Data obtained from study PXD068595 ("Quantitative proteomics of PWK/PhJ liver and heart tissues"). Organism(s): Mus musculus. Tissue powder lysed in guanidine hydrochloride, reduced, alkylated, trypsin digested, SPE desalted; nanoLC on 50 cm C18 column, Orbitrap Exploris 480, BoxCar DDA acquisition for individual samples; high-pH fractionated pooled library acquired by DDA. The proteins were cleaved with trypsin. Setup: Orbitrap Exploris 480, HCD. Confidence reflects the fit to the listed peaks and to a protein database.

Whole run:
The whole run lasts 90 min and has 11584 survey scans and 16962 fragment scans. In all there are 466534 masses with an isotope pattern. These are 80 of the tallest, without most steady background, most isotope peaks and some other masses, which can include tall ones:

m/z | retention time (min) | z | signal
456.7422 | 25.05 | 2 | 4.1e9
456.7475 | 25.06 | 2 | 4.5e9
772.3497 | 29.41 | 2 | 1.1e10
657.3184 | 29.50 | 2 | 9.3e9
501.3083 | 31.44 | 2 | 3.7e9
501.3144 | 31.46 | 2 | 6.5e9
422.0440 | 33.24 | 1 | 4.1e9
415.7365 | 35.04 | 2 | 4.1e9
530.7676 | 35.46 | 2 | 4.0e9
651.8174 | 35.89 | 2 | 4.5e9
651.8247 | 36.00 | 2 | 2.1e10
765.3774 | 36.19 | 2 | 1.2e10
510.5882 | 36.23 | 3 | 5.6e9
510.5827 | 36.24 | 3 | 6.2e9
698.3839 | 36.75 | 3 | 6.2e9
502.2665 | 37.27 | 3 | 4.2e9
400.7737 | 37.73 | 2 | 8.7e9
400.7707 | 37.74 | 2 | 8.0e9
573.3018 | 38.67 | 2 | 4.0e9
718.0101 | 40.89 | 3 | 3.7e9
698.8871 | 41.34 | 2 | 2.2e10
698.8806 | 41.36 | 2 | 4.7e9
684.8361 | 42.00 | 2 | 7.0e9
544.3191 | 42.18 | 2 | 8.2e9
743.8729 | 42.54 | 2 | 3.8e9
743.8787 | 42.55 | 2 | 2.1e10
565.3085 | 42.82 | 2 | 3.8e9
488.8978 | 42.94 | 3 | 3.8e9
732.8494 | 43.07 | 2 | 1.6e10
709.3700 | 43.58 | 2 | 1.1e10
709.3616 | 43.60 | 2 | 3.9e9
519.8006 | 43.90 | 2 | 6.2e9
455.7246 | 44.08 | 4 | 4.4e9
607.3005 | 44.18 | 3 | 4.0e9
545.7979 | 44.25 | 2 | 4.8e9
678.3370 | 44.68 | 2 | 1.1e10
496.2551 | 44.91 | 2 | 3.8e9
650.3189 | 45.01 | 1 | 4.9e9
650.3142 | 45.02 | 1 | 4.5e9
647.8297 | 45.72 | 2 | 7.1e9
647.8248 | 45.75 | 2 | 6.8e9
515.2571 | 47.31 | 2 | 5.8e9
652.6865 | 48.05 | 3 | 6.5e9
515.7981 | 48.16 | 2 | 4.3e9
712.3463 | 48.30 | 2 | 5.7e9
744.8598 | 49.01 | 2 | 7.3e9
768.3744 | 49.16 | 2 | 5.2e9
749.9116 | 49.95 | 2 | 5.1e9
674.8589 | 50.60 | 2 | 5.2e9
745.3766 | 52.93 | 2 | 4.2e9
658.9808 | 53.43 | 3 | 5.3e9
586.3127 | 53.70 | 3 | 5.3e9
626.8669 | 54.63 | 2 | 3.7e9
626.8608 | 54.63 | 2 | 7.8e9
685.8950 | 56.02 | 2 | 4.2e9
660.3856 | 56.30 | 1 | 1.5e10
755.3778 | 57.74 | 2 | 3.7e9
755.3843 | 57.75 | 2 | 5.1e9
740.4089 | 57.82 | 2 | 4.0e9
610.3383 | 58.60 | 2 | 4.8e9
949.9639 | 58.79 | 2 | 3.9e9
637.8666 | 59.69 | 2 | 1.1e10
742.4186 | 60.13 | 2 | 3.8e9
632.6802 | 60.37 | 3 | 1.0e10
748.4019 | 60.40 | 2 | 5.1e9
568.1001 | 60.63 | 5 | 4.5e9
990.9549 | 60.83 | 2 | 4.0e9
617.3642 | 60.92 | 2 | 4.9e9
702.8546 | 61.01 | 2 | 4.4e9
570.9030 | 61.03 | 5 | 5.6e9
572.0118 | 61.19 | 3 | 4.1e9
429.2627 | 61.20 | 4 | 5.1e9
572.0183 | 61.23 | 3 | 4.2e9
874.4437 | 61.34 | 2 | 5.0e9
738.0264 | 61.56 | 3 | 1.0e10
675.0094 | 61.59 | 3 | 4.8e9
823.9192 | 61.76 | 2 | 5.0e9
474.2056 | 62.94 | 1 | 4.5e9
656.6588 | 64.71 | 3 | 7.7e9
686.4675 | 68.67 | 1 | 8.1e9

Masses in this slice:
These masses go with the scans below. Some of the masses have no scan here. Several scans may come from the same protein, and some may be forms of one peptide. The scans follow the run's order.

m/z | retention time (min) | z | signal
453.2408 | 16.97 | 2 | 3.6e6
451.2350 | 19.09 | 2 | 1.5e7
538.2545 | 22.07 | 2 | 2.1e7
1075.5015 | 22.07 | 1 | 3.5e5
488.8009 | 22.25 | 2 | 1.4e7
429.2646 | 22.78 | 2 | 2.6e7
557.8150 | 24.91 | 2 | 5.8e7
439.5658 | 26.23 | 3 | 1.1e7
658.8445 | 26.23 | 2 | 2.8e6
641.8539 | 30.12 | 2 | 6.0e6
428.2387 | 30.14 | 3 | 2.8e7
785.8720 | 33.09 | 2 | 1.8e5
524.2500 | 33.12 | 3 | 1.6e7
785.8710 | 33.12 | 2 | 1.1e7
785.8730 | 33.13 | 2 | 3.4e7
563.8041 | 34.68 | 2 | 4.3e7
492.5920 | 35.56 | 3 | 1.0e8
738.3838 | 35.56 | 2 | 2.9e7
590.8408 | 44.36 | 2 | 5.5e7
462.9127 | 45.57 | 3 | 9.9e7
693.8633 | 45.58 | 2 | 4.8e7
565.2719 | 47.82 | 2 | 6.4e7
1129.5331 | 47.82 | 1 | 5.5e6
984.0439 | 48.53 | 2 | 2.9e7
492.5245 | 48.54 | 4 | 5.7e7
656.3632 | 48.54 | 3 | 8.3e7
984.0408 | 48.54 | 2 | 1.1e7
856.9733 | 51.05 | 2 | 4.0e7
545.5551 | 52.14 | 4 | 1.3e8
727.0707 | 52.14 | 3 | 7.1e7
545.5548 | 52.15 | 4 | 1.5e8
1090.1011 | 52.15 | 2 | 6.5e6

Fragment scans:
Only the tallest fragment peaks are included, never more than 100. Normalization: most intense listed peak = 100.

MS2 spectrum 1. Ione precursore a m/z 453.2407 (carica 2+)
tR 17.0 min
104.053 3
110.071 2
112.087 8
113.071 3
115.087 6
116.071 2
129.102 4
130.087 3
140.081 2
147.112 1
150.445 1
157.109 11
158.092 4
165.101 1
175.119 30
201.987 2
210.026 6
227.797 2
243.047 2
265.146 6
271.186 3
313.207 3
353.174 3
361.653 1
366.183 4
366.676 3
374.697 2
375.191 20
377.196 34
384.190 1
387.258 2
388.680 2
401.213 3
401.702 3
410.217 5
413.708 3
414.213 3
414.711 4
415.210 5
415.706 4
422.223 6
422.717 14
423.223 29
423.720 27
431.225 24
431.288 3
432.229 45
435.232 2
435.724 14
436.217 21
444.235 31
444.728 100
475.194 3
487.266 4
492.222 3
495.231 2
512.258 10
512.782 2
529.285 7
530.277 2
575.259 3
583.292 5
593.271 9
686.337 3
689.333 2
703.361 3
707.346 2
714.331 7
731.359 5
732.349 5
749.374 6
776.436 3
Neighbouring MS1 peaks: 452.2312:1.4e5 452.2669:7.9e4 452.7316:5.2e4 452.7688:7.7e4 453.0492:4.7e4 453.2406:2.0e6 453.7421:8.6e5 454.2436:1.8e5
Putative IDs: {"RRTDAMR": "99%"}
Source protein: Titin (Ttn, A2ASS6)
Fragment assignments:
104.053: imm(M)
112.087: imm(R-NH3)
157.109: y1-H2O
158.092: y1-NH3
175.119: y1
265.146: b4^2
313.207: b2
366.183: b6^2
366.676: y6-NH3^2
375.191: y6^2
377.196: y3
444.235: precursor-H2O^2
444.728: precursor-NH3^2
475.194: y4-NH3
492.222: y4
512.258: b4-NH3
529.285: b4
575.259: y5-H2O
583.292: b5-NH3
593.271: y5
714.331: b6-NH3
731.359: b6
732.349: y6-NH3
749.374: y6

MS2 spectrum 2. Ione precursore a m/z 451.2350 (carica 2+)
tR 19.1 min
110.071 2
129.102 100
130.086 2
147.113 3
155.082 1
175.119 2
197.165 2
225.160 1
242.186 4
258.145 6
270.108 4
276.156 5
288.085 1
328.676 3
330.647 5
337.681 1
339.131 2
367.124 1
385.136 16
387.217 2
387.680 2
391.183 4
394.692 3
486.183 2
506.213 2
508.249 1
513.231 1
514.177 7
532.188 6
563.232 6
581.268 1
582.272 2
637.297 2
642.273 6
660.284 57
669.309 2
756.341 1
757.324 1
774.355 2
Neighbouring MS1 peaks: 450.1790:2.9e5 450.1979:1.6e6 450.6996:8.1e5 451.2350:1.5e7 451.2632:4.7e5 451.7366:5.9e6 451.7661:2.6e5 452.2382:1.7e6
Putative IDs: {"IKPGDDEK": "99%"}
Source protein: Titin (Ttn, A2ASS6)
Fragment assignments:
129.102: y1-H2O
130.086: y1-NH3
147.113: y1
225.160: b2-NH3
242.186: b2
258.145: y2-H2O
270.108: internal PGD
276.156: y2
288.085: internal GDD
330.647: y6^2
385.136: internal PGDD
391.183: y3
394.692: y7^2
506.213: y4
514.177: internal PGDDE
563.232: y5
642.273: y6-H2O
660.284: y6

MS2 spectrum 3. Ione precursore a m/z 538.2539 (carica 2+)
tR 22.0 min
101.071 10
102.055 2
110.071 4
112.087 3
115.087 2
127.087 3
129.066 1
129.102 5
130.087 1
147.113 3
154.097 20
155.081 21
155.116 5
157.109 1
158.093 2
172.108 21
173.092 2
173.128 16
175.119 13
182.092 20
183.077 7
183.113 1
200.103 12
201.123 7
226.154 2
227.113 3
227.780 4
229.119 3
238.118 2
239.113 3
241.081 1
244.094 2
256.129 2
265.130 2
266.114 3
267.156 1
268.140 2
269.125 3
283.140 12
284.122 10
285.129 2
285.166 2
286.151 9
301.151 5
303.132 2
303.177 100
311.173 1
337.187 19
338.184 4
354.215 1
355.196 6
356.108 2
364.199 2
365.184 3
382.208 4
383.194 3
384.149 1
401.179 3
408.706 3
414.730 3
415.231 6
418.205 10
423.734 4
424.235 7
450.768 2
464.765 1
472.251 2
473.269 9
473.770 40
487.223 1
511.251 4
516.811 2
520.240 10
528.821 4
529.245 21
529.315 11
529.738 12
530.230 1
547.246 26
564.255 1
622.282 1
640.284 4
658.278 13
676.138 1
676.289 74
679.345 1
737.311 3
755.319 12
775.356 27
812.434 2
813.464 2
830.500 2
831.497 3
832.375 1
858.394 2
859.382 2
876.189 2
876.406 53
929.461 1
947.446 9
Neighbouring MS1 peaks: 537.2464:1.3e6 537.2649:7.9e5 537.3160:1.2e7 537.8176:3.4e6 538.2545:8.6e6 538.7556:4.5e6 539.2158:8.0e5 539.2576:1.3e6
Putative IDs: {"QATVEEDQR": "99%"}
Source protein: Titin (Ttn, A2ASS6)
Fragment assignments:
101.071: a1
102.055: imm(E)
112.087: imm(R-NH3)
155.081: internal AT-H2O
157.109: y1-H2O
158.093: y1-NH3
172.108: a2
173.092: internal AT
173.128: internal TV-CO
175.119: y1
182.092: b2-H2O
183.077: b2-NH3
183.113: internal TV-H2O
200.103: b2
201.123: internal TV
229.119: internal VE
244.094: internal DQ
283.140: b3-H2O
284.122: b3-NH3
285.166: y2-H2O
286.151: y2-NH3
301.151: b3
303.177: y2
382.208: b4-H2O
383.194: b4-NH3
401.179: y3-NH3
418.205: y3
511.251: b5-H2O
529.245: precursor-H2O^2
529.738: precursor-NH3^2
547.246: y4
658.278: y5-H2O
676.289: y5
755.319: b7-H2O
775.356: y6
858.394: y7-H2O
859.382: y7-NH3
876.406: y7
947.446: y8

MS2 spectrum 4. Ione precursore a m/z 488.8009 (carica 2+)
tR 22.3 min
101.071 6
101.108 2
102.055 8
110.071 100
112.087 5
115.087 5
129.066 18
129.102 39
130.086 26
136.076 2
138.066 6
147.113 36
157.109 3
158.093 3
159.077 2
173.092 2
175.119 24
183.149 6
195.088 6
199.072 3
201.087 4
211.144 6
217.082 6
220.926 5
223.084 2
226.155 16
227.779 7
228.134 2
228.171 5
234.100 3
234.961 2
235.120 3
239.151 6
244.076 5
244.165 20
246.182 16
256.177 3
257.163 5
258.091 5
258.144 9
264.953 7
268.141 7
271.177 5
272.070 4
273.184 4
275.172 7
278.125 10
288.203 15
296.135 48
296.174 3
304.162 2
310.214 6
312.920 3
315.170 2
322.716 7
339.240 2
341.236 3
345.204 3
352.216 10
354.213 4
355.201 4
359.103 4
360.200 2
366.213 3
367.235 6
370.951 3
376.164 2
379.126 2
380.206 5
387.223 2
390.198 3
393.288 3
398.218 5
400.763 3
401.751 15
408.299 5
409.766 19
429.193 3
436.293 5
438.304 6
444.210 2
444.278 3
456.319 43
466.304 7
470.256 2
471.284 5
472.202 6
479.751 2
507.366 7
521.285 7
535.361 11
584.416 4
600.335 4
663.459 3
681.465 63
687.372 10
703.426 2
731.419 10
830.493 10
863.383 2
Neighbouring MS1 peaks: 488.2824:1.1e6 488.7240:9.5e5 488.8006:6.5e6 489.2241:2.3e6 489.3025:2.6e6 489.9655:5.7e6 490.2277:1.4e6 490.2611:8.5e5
Putative IDs: {"TGHPKPIVK": "99%"}
Source protein: Titin (Ttn, A2ASS6)
Fragment assignments:
101.108: imm(K)
110.071: imm(H)
129.102: y1-H2O
130.086: y1-NH3
147.113: y1
159.077: b2
183.149: internal PI-CO
195.088: internal GH
211.144: internal PI
226.155: internal PK
228.171: y2-H2O
235.120: internal HP
246.182: y2
268.141: a3
278.125: b3-H2O
296.135: b3
310.214: internal PIV
339.240: internal KPI
341.236: y6^2
366.213: b7^2
409.766: y7^2
436.293: internal PKPI
456.319: y4
521.285: b5
535.361: internal PKPIV
584.416: y5
681.465: y6
703.426: a7
731.419: b7
830.493: b8

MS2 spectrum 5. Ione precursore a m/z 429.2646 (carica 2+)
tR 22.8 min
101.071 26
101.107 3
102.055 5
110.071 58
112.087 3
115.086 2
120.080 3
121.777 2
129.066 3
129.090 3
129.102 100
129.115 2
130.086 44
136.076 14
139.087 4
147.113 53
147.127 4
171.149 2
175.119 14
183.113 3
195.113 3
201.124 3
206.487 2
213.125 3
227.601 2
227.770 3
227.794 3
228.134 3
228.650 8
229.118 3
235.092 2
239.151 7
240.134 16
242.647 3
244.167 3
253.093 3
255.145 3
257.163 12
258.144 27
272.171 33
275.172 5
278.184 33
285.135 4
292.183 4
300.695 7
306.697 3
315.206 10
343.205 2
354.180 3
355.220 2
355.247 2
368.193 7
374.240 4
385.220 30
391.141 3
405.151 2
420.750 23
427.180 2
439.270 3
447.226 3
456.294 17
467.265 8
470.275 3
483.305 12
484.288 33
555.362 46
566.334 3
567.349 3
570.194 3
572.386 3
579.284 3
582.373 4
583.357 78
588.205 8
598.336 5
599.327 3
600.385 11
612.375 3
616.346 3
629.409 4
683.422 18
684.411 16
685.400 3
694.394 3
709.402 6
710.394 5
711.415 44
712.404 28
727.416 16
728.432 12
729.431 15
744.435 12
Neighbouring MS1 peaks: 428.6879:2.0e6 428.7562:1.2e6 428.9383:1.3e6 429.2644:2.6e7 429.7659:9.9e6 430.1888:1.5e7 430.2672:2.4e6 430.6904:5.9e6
Putative IDs: {"LDRVVQK": "99%"}
Source protein: Titin (Ttn, A2ASS6)
Fragment assignments:
101.071: imm(Q)
101.107: imm(K)
112.087: imm(R-NH3)
129.102: y1-H2O
129.115: imm(R)
130.086: y1-NH3
147.113: y1
201.124: a2
229.118: b2
242.647: b4^2
257.163: y2-H2O
258.144: y2-NH3
275.172: y2
292.183: b5^2
306.697: y5-NH3^2
315.206: y5^2
355.247: internal RVV
368.193: b3-NH3
374.240: y3
385.220: b3
420.750: precursor-NH3^2
456.294: a4
467.265: b4-NH3
470.275: internal DRVV
483.305: internal RVVQ
484.288: b4
555.362: a5
566.334: b5-NH3
583.357: b5
629.409: y5
683.422: a6
694.394: b6-NH3
711.415: b6
727.416: y6-NH3
744.435: y6

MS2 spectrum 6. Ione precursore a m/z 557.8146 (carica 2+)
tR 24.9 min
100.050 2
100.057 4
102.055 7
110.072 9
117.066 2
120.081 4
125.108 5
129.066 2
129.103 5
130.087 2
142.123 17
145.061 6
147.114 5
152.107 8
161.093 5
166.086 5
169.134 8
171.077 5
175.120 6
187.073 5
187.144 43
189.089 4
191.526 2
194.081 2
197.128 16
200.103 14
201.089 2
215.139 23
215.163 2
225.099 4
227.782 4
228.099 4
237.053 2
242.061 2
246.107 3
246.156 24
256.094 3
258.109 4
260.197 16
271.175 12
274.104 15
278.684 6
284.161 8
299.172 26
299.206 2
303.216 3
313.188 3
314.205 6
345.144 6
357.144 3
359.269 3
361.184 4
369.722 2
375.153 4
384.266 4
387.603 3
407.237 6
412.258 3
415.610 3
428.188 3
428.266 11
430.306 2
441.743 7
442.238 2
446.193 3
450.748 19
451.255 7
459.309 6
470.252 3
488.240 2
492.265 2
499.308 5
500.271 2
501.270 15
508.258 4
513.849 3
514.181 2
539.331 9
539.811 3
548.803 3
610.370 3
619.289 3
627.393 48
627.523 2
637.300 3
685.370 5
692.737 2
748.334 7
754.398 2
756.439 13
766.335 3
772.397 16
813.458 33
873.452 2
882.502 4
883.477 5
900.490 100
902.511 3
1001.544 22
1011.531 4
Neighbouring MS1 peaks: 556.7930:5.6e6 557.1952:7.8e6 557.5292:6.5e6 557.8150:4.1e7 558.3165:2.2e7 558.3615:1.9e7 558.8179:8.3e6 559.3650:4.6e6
Putative IDs: {"LTSGEAPGVRK": "99%"}
Source protein: Titin (Ttn, A2ASS6)
Fragment assignments:
102.055: imm(E)
117.066: internal SG-CO
129.103: y1-H2O
130.087: y1-NH3
145.061: internal SG
147.114: y1
161.093: internal TS-CO
171.077: internal TS-H2O
187.073: internal GE
187.144: a2
189.089: internal TS
197.128: b2-H2O
201.089: internal EA
215.139: b2
228.099: internal TSG-H2O
246.107: internal TSG
256.094: internal SGE-H2O
258.109: internal GEA
274.104: internal SGE
278.684: y5^2
284.161: b3-H2O
303.216: y2
314.205: y6^2
345.144: internal SGEA
369.722: y7-H2O^2
375.153: internal TSGE
407.237: y8^2
441.743: y9-H2O^2
442.238: y9-NH3^2
450.748: y9^2
459.309: y4
488.240: b5
492.265: y10-H2O^2
501.270: y10^2
539.331: y5-NH3
548.803: precursor-H2O^2
610.370: y6-NH3
627.393: y6
756.439: y7
813.458: y8
883.477: y9-NH3
900.490: y9
1001.544: y10

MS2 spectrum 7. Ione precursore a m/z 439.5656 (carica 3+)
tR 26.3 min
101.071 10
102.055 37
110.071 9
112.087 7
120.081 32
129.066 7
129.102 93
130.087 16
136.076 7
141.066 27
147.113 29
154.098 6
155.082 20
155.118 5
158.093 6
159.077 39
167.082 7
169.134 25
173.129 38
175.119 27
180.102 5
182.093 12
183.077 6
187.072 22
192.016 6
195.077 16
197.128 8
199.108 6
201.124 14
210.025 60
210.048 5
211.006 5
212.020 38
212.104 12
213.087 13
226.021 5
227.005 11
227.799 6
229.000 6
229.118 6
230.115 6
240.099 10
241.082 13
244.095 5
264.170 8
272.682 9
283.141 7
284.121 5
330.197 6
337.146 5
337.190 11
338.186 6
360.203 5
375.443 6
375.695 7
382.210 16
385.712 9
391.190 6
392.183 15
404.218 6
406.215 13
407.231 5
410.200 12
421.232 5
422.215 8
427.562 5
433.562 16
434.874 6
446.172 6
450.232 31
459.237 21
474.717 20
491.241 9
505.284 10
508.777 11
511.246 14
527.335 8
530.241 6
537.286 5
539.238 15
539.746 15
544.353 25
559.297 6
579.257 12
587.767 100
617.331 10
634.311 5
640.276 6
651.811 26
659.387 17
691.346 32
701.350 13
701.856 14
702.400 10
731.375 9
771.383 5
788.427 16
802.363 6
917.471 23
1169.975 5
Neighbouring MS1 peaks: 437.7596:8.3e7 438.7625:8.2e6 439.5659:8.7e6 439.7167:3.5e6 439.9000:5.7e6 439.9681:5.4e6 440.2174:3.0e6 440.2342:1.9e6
Against scan 3, this peptide measures about 241.18 Da heavier. Moved by the same mass: that scan's y2 to 544.353 (y4 here), y3 to 659.387 (y5 here), y4 to 788.427 (y6 here), y5 to 917.471 (y7 here).
Putative IDs: {"QATVEEDQRIK": "99%"}
Source protein: Titin (Ttn, A2ASS6)
Fragment assignments:
101.071: a1
102.055: imm(E)
112.087: imm(R-NH3)
129.102: y1-H2O
130.087: y1-NH3
147.113: y1
182.093: b2-H2O
183.077: b2-NH3
264.170: y4-NH3^2
272.682: y4^2
283.141: b3-H2O
284.121: b3-NH3
330.197: y5^2
382.210: b4-H2O
385.712: y6-H2O^2
433.562: precursor-H2O^3
450.232: y7-H2O^2
459.237: y7^2
508.777: y8^2
511.246: b5-H2O
527.335: y4-NH3
544.353: y4
559.297: y9^2
659.387: y5
788.427: y6
917.471: y7
Probably mixed in: GEGEVC[Carbamidomethyl]VK, 2+, precursor 439.21. Ions: b2 187.072, b3 244.095, y3 406.215, y4 505.284, y6 691.346

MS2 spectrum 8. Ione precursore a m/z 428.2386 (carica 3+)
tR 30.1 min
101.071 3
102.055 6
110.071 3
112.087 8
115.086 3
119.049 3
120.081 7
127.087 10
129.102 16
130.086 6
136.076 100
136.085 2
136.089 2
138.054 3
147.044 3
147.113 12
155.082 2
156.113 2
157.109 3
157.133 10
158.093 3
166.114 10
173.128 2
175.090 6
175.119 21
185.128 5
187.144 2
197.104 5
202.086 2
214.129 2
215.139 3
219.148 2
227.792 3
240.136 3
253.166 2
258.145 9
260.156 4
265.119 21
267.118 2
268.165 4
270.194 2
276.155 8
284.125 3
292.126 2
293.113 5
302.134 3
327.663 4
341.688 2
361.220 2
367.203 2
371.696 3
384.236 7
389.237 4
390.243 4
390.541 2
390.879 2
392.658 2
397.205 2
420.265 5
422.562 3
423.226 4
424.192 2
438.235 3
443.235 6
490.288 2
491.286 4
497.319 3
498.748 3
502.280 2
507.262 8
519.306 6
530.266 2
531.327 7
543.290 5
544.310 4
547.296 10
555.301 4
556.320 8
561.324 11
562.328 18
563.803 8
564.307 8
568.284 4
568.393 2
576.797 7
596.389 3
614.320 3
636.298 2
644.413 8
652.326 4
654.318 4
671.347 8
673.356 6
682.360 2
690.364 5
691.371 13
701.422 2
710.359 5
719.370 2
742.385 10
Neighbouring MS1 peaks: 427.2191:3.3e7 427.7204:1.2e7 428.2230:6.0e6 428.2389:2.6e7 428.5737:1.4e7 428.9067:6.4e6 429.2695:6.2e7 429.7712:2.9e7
Putative IDs: {"IRNYYLERR": "99%"}
Source protein: Titin (Ttn, A2ASS6)
Fragment assignments:
102.055: imm(E)
112.087: imm(R-NH3)
127.087: b2-NH3^2
136.076: imm(Y)
157.109: y1-H2O
158.093: y1-NH3
166.114: y2^2
175.119: y1
253.166: b2-NH3
270.194: b2
384.236: b3
422.562: precursor-NH3^3
443.235: y3-NH3
498.748: y7-NH3^2
507.262: y7^2
519.306: a4
530.266: b4-NH3
547.296: b4
556.320: y4-NH3
576.797: y8-NH3^2
710.359: b5
Probably mixed in: YEATLEK, 2+, precursor 427.22. Ions: y1 147.113, y2 276.155, b2 293.113, y3 389.237, y4 490.288, y5 561.324, y6 690.364

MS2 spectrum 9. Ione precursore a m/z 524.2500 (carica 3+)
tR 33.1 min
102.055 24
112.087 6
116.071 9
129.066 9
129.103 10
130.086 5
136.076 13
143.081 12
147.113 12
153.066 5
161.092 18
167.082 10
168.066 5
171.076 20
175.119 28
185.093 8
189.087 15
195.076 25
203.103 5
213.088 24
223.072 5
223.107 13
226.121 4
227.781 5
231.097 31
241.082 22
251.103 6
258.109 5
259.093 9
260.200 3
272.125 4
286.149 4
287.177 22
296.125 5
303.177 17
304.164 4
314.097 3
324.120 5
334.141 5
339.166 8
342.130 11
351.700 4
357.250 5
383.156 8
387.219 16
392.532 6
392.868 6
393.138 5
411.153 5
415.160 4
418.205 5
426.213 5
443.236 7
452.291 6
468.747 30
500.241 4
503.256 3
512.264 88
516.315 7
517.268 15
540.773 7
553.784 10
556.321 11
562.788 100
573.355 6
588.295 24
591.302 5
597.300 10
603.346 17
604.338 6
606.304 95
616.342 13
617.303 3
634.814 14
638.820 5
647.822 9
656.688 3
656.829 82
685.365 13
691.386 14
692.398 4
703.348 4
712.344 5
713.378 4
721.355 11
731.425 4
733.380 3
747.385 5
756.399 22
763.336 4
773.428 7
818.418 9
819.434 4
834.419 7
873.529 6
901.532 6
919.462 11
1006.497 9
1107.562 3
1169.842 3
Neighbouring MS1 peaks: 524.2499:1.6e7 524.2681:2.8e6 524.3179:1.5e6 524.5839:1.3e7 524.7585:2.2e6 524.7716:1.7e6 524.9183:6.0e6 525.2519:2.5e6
Putative IDs: {"EETSTSYAELRER": "99%"}
Source protein: Titin (Ttn, A2ASS6)
Fragment assignments:
102.055: a1
112.087: imm(R-NH3)
136.076: imm(Y)
161.092: internal TS-CO
171.076: internal TS-H2O
175.119: y1
189.087: internal TS
223.107: internal SY-CO
231.097: a2
241.082: b2-H2O
251.103: internal SY
259.093: b2
286.149: y2-H2O
287.177: y4^2
304.164: y2
342.130: b3-H2O
351.700: y5^2
387.219: y6^2
443.236: y3-NH3
468.747: y7^2
503.256: y8-H2O^2
512.264: y8^2
553.784: y9-H2O^2
556.321: y4-NH3
562.788: y9^2
573.355: y4
597.300: y10-H2O^2
606.304: y10^2
647.822: y11-H2O^2
656.829: y11^2
685.365: y5-NH3
712.344: y12-H2O^2
721.355: y12^2
756.399: y6-NH3
773.428: y6
919.462: y7-NH3
1006.497: y8-NH3
1107.562: y9-NH3
Probably mixed in: SGPPRPVPLK, 2+, precursor 524.32. Ions: y1 147.113, b4 339.166, y3 357.250, b7 691.386, b9 901.532

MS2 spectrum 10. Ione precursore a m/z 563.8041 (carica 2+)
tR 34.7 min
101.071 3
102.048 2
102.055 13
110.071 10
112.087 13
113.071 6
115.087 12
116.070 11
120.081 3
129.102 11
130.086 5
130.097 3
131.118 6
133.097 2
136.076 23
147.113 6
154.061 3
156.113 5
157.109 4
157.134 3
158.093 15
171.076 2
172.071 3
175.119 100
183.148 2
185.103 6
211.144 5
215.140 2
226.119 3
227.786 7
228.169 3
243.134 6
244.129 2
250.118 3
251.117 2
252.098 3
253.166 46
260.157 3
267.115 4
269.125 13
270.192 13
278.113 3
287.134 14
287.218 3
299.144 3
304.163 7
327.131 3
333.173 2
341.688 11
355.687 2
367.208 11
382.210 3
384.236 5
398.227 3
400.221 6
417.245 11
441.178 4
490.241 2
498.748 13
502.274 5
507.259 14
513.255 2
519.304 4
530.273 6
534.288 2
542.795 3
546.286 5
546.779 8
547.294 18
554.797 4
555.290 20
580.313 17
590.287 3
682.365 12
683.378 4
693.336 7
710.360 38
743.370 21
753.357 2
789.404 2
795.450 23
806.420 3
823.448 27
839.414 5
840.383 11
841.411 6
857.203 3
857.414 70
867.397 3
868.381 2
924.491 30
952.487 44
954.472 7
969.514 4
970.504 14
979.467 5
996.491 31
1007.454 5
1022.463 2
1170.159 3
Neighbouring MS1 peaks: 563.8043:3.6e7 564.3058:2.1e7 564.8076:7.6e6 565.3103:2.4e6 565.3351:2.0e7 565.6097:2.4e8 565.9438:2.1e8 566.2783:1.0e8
Compared with scan 8, this peptide measures about 156.10 Da lighter. Recurring here: that scan's b2, b3, b4, b5 and y1.
Putative IDs: {"IRNYYLER": "99%"}
Source protein: Titin (Ttn, A2ASS6)
Fragment assignments:
102.055: imm(E)
112.087: imm(R-NH3)
136.076: imm(Y)
157.109: y1-H2O
158.093: y1-NH3
175.119: y1
215.140: internal LE-CO
243.134: internal LE
250.118: internal NY-CO
253.166: b2-NH3
270.192: b2
278.113: internal NY
287.134: y2-NH3
304.163: y2
327.131: internal YY
355.687: b5^2
367.208: b3-NH3
384.236: b3
400.221: y3-NH3
417.245: y3
441.178: internal NYY
498.748: y7-NH3^2
507.259: y7^2
519.304: a4
530.273: b4-NH3
547.294: b4
554.797: precursor-H2O^2
555.290: precursor-NH3^2
580.313: y4
682.365: a5
693.336: b5-NH3
710.360: b5
743.370: y5
795.450: a6
806.420: b6-NH3
823.448: b6
839.414: y6-H2O
840.383: y6-NH3
857.414: y6
924.491: a7
952.487: b7
996.491: y7-NH3

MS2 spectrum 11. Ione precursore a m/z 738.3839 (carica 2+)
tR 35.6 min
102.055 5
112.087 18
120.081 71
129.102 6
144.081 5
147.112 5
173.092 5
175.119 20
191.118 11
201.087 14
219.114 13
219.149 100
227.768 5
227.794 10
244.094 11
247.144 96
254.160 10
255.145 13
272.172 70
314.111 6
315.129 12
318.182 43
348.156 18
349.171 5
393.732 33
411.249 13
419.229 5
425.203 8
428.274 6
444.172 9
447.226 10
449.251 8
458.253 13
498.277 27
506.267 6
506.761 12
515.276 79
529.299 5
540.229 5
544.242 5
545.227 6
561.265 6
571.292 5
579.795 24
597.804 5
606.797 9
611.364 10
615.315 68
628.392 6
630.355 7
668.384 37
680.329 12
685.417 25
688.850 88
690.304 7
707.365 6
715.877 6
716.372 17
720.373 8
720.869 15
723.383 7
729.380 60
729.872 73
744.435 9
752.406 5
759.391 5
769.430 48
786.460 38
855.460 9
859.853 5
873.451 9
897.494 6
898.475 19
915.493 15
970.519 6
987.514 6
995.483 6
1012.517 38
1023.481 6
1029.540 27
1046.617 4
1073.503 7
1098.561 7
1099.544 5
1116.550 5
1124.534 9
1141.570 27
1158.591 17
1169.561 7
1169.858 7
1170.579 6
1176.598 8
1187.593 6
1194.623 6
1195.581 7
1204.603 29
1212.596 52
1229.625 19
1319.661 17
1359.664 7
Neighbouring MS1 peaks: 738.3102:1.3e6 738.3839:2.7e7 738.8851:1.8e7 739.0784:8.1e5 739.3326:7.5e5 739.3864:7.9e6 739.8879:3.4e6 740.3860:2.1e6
Putative IDs: {"VFAENETGLSRPR": "99%"}
Source protein: Titin (Ttn, A2ASS6)
Fragment assignments:
102.055: imm(E)
112.087: imm(R-NH3)
120.081: imm(F)
173.092: internal AE-CO
175.119: y1
191.118: internal FA-CO
201.087: internal AE
219.114: internal FA
219.149: a2
244.094: internal EN
247.144: b2
254.160: y2-H2O
255.145: y2-NH3
272.172: y2
315.129: internal AEN
318.182: b3
348.156: internal FAE
393.732: y7^2
411.249: y3-NH3
419.229: a4
428.274: y3
444.172: internal AENE
447.226: b4
449.251: y8-H2O^2
458.253: y8^2
498.277: y4-NH3
506.267: y9-H2O^2
506.761: y9-NH3^2
515.276: y9^2
544.242: b5-NH3
561.265: b5
571.292: y10-NH3^2
579.795: y10^2
606.797: y11-NH3^2
611.364: y5-NH3
615.315: y11^2
628.392: y5
668.384: y6-NH3
680.329: y12-NH3^2
685.417: y6
688.850: y12^2
690.304: b6
729.380: precursor-H2O^2
729.872: precursor-NH3^2
769.430: y7-NH3
786.460: y7
897.494: y8-H2O
898.475: y8-NH3
915.493: y8
1012.517: y9-NH3
1029.540: y9
1141.570: y10-NH3
1158.591: y10
1176.598: a11
1187.593: b11-NH3
1204.603: b11
1212.596: y11-NH3
1229.625: y11
1359.664: y12-NH3

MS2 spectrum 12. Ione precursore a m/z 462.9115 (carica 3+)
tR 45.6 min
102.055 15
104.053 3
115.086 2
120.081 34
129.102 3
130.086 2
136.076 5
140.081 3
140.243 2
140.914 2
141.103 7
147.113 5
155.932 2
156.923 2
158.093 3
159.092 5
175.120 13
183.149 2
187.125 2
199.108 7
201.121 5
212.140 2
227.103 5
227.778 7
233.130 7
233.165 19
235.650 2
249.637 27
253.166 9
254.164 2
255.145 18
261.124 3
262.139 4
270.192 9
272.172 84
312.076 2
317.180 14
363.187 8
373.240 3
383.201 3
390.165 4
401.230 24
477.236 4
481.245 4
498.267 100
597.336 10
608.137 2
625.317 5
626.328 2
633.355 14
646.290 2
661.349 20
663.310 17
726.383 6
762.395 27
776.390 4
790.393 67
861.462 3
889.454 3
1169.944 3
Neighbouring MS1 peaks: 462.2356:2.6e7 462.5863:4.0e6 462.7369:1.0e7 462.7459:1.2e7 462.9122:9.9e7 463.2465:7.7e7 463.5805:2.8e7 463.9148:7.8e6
Putative IDs: {"LRMPYEVPEPR": "99%"}
Source protein: Titin (Ttn, A2ASS6)
Fragment assignments:
102.055: imm(E)
104.053: imm(M)
136.076: imm(Y)
158.093: y1-NH3
175.120: y1
199.108: internal PE-CO
201.121: b3^2
227.103: internal PE
233.130: internal PY-CO
249.637: y4^2
253.166: b2-NH3
255.145: y2-NH3
261.124: internal PY
270.192: b2
272.172: y2
373.240: a3
383.201: y3-H2O
390.165: internal PYE
401.230: b3
481.245: y4-NH3
498.267: y4
597.336: y5
633.355: a5
661.349: b5
726.383: y6
762.395: a6
790.393: b6
861.462: a7
889.454: b7

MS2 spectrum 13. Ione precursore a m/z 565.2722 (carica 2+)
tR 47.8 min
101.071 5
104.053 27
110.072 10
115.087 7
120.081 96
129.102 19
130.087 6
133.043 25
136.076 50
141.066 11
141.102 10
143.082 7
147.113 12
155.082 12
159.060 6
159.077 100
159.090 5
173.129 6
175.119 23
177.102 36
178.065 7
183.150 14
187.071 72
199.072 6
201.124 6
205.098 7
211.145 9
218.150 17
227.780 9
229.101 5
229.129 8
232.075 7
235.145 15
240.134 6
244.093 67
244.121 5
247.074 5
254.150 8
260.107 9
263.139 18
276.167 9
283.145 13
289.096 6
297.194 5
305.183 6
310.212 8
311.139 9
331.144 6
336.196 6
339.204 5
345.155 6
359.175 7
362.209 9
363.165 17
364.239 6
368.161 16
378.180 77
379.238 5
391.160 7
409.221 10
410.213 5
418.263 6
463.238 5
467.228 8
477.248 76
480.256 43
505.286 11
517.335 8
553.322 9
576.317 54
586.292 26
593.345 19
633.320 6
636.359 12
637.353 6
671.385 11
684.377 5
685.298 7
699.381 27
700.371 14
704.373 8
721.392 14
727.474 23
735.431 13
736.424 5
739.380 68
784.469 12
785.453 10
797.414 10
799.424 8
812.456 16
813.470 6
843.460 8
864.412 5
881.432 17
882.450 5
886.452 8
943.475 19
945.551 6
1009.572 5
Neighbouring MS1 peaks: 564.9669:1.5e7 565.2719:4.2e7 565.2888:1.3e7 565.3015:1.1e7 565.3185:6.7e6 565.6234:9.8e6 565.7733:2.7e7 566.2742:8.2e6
Putative IDs: {"DAGFYVVC[Carbamidomethyl]AK": "99%"}
Source protein: Titin (Ttn, A2ASS6)
Fragment assignments:
120.081: imm(F)
129.102: y1-H2O
130.087: y1-NH3
133.043: imm(C(cam))
136.076: imm(Y)
147.113: y1
159.077: a2
177.102: internal GF-CO
187.071: b2
201.124: y2-NH3
205.098: internal GF
218.150: y2
232.075: internal C[Carbamidomethyl]A
235.145: internal YV-CO
244.093: b3
260.107: internal VC[Carbamidomethyl]
263.139: internal YV
283.145: internal FY-CO
311.139: internal FY
331.144: internal VC[Carbamidomethyl]A
359.175: internal VVC[Carbamidomethyl]
362.209: internal YVV
363.165: a4
368.161: internal GFY
378.180: y3
391.160: b4
467.228: internal GFYV
477.248: y4
576.317: y5
739.380: y6
886.452: y7
943.475: y8

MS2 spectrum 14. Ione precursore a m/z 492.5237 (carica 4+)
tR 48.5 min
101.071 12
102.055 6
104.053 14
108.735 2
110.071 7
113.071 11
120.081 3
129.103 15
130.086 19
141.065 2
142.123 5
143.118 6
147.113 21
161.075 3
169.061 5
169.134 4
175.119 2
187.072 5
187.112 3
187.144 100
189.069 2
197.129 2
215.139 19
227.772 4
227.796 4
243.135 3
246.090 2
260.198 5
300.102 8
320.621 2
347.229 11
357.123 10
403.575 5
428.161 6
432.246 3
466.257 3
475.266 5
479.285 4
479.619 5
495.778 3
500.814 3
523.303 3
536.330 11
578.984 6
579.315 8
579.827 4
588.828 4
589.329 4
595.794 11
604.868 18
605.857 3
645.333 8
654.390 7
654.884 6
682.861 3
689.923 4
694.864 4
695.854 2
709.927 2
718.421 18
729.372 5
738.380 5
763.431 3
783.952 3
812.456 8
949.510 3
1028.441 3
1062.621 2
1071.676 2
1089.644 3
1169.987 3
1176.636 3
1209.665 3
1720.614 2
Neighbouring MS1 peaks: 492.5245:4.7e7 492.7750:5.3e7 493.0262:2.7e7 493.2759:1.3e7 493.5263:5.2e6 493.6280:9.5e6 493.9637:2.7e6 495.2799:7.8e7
Putative IDs: {"TLEGMGAVHALRGEVVSIK": "99%"}
Source protein: Titin (Ttn, A2ASS6)
Fragment assignments:
102.055: imm(E)
104.053: imm(M)
110.071: imm(H)
129.103: y1-H2O
130.086: y1-NH3
147.113: y1
161.075: internal GM-CO
169.061: internal EG-H2O
187.072: internal EG
187.144: a2
189.069: internal GM
197.129: b2-H2O
215.139: b2
243.135: internal LE
246.090: internal GMG
260.198: y2
347.229: y3
403.575: y11^3
479.285: y14^3
479.619: y14^3 iso1
500.814: y9^2
536.330: y10^2
604.868: y11^2
654.390: y12^2
689.923: y13^2
718.421: y14^2
783.952: y15^2
812.456: y16^2

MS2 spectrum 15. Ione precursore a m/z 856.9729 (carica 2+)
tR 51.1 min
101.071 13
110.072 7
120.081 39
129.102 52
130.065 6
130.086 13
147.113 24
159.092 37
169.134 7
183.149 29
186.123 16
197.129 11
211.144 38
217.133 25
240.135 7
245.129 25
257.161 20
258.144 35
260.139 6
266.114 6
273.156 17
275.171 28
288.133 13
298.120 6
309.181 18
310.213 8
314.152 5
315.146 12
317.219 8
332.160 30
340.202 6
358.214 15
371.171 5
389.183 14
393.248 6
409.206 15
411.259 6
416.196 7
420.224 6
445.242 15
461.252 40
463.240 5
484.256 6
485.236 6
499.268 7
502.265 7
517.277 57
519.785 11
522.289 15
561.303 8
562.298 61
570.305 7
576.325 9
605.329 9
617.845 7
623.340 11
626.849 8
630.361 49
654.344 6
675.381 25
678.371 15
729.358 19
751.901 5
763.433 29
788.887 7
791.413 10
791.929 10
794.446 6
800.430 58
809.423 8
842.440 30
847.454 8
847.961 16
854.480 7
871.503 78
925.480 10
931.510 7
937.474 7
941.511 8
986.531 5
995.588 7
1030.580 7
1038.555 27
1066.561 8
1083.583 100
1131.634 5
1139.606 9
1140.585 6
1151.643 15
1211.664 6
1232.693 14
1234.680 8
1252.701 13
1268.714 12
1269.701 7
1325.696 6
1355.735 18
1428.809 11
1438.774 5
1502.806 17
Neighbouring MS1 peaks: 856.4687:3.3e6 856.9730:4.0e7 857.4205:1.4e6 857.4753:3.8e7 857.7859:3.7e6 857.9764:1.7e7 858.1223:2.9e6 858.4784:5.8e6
Putative IDs: {"IPFSGKPDPVITWQK": "99%"}
Source protein: Titin (Ttn, A2ASS6)
Fragment assignments:
101.071: imm(Q)
120.081: imm(F)
129.102: y1-H2O
130.086: y1-NH3
147.113: y1
159.092: imm(W)
169.134: internal PV-CO
183.149: a2
186.123: internal GK
197.129: internal PV
211.144: b2
217.133: internal PF-CO
245.129: internal PF
257.161: y2-H2O
258.144: y2-NH3
260.139: internal TW-CO
273.156: internal SGK
275.171: y2
288.133: internal TW
310.213: internal PVI
314.152: internal PFS-H2O
315.146: internal WQ
332.160: internal PFS
340.202: b3-H2O
358.214: b3
389.183: internal PFSG
409.206: internal PDPV
411.259: internal PVIT
416.196: internal TWQ
420.224: internal FSGK
445.242: b4
461.252: y3
484.256: b5-H2O
502.265: b5
517.277: internal PFSGK
519.785: b10^2
522.289: internal PDPVI
562.298: y4
576.325: b11^2
617.845: b12-H2O^2
623.340: internal PDPVIT
626.849: b12^2
630.361: b6
675.381: y5
678.371: y12^2
751.901: y13^2
800.430: y14^2
842.440: b8
847.961: precursor-H2O^2
854.480: y7-NH3
871.503: y7
986.531: y8
1038.555: b10
1066.561: y9-NH3
1083.583: y9
1151.643: b11
1211.664: y10
1234.680: b12-H2O
1252.701: b12
1268.714: y11
1355.735: y12
1438.774: b13
1502.806: y13

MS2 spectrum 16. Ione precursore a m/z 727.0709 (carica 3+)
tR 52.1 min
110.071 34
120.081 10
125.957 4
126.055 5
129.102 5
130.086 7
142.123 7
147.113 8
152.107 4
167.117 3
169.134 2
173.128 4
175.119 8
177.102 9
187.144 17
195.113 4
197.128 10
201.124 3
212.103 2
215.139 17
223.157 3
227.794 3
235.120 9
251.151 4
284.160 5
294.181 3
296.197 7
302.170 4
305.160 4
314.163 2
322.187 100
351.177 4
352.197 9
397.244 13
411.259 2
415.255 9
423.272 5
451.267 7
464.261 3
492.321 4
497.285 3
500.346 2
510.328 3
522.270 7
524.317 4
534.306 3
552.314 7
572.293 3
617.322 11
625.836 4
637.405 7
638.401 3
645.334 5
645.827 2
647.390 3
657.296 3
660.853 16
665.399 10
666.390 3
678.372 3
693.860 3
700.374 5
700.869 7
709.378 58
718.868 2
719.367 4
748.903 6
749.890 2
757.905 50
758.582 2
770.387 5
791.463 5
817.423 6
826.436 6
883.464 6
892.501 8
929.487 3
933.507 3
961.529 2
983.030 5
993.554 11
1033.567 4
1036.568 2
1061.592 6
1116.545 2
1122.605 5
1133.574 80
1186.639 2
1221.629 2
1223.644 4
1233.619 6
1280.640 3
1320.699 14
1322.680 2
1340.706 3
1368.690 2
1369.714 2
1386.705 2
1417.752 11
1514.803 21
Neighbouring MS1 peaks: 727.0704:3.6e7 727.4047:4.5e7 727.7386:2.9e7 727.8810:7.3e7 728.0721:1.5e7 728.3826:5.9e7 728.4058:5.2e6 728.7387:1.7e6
Putative IDs: {"LTVTLHPPPTETTLRPMFK": "99%"}
Source protein: Titin (Ttn, A2ASS6)
Fragment assignments:
110.071: imm(H)
120.081: imm(F)
129.102: y1-H2O
130.086: y1-NH3
147.113: y1
167.117: internal PP-CO
173.128: internal TV-CO
187.144: a2
195.113: internal PP
197.128: b2-H2O
201.124: internal TV
215.139: b2
223.157: internal LH-CO
235.120: internal HP
251.151: internal LH
284.160: internal TVT-H2O
294.181: y2
296.197: b3-H2O
302.170: internal TVT
352.197: internal TLH
397.244: b4-H2O
415.255: b4
451.267: internal VTLH
497.285: y8^2
510.328: b5-H2O
522.270: y4
637.405: a6
647.390: b6-H2O
660.853: y11^2
665.399: b6
678.372: y5
700.374: y12-H2O^2
700.869: y12-NH3^2
709.378: y12^2
748.903: y13-H2O^2
757.905: y13^2
791.463: y6
817.423: y14-H2O^2
826.436: y14^2
892.501: y7
933.507: y16^2
983.030: y17^2
993.554: y8
1033.567: y18^2
1122.605: y9
1186.639: b11
1223.644: y10
1320.699: y11
1417.752: y12
1514.803: y13
Probably mixed in: GFPNRILYGDFR, 2+, precursor 727.88. Ions: y1 175.119, y2 322.187, b5 572.293, y5 657.296, y6 770.387, y7 883.464, b8 961.529, b10 1133.574, b11 1280.640

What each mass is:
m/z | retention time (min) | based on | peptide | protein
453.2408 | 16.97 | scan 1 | RRTDAMR | Ttn
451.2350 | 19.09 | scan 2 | IKPGDDEK | Ttn
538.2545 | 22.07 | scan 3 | QATVEEDQR | Ttn
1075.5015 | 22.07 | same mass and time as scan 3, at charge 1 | QATVEEDQR | Ttn
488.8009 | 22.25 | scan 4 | TGHPKPIVK | Ttn
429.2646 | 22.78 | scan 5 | LDRVVQK | Ttn
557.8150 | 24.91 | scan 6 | LTSGEAPGVRK | Ttn
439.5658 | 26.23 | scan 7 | QATVEEDQRIK | Ttn
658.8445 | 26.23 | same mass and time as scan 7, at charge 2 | QATVEEDQRIK | Ttn
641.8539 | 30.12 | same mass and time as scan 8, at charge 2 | IRNYYLERR | Ttn
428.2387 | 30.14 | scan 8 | IRNYYLERR | Ttn
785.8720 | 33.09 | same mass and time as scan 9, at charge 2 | EETSTSYAELRER | Ttn
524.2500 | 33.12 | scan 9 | EETSTSYAELRER | Ttn
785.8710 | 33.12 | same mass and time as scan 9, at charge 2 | EETSTSYAELRER | Ttn
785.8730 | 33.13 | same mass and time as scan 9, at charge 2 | EETSTSYAELRER | Ttn
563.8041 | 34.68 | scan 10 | IRNYYLER | Ttn
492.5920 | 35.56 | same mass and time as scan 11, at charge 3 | VFAENETGLSRPR | Ttn
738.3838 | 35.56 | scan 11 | VFAENETGLSRPR | Ttn
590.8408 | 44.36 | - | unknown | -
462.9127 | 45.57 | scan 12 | LRMPYEVPEPR | Ttn
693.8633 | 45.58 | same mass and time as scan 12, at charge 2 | LRMPYEVPEPR | Ttn
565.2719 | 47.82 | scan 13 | DAGFYVVC[Carbamidomethyl]AK | Ttn
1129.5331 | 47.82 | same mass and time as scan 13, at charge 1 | DAGFYVVC[Carbamidomethyl]AK | Ttn
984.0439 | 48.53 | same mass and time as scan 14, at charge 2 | TLEGMGAVHALRGEVVSIK | Ttn
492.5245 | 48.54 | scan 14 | TLEGMGAVHALRGEVVSIK | Ttn
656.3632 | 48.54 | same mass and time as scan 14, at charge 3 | TLEGMGAVHALRGEVVSIK | Ttn
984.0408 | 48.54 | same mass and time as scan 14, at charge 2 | TLEGMGAVHALRGEVVSIK | Ttn
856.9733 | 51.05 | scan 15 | IPFSGKPDPVITWQK | Ttn
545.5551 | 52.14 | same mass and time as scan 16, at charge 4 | LTVTLHPPPTETTLRPMFK | Ttn
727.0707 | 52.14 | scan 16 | LTVTLHPPPTETTLRPMFK | Ttn
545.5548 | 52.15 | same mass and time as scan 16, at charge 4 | LTVTLHPPPTETTLRPMFK | Ttn
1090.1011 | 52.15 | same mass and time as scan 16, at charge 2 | LTVTLHPPPTETTLRPMFK | Ttn

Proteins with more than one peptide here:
- Scans 1, 2, 3, 4, 5, 6, 7, 8, 9, 10, 11, 12, 13, 14, 15 and 16: 16 peptides of Titin (Ttn, A2ASS6). These scans cover residues 32294-32306, 32316-32326, 32645-32653, 32741-32749, 32819-32852, 32884-32893, 33466-33472, 33518-33525, 33568-33586, 33756-33766, 33770-33780, 33804-33810 and 33958-33970 of its 35213 residues.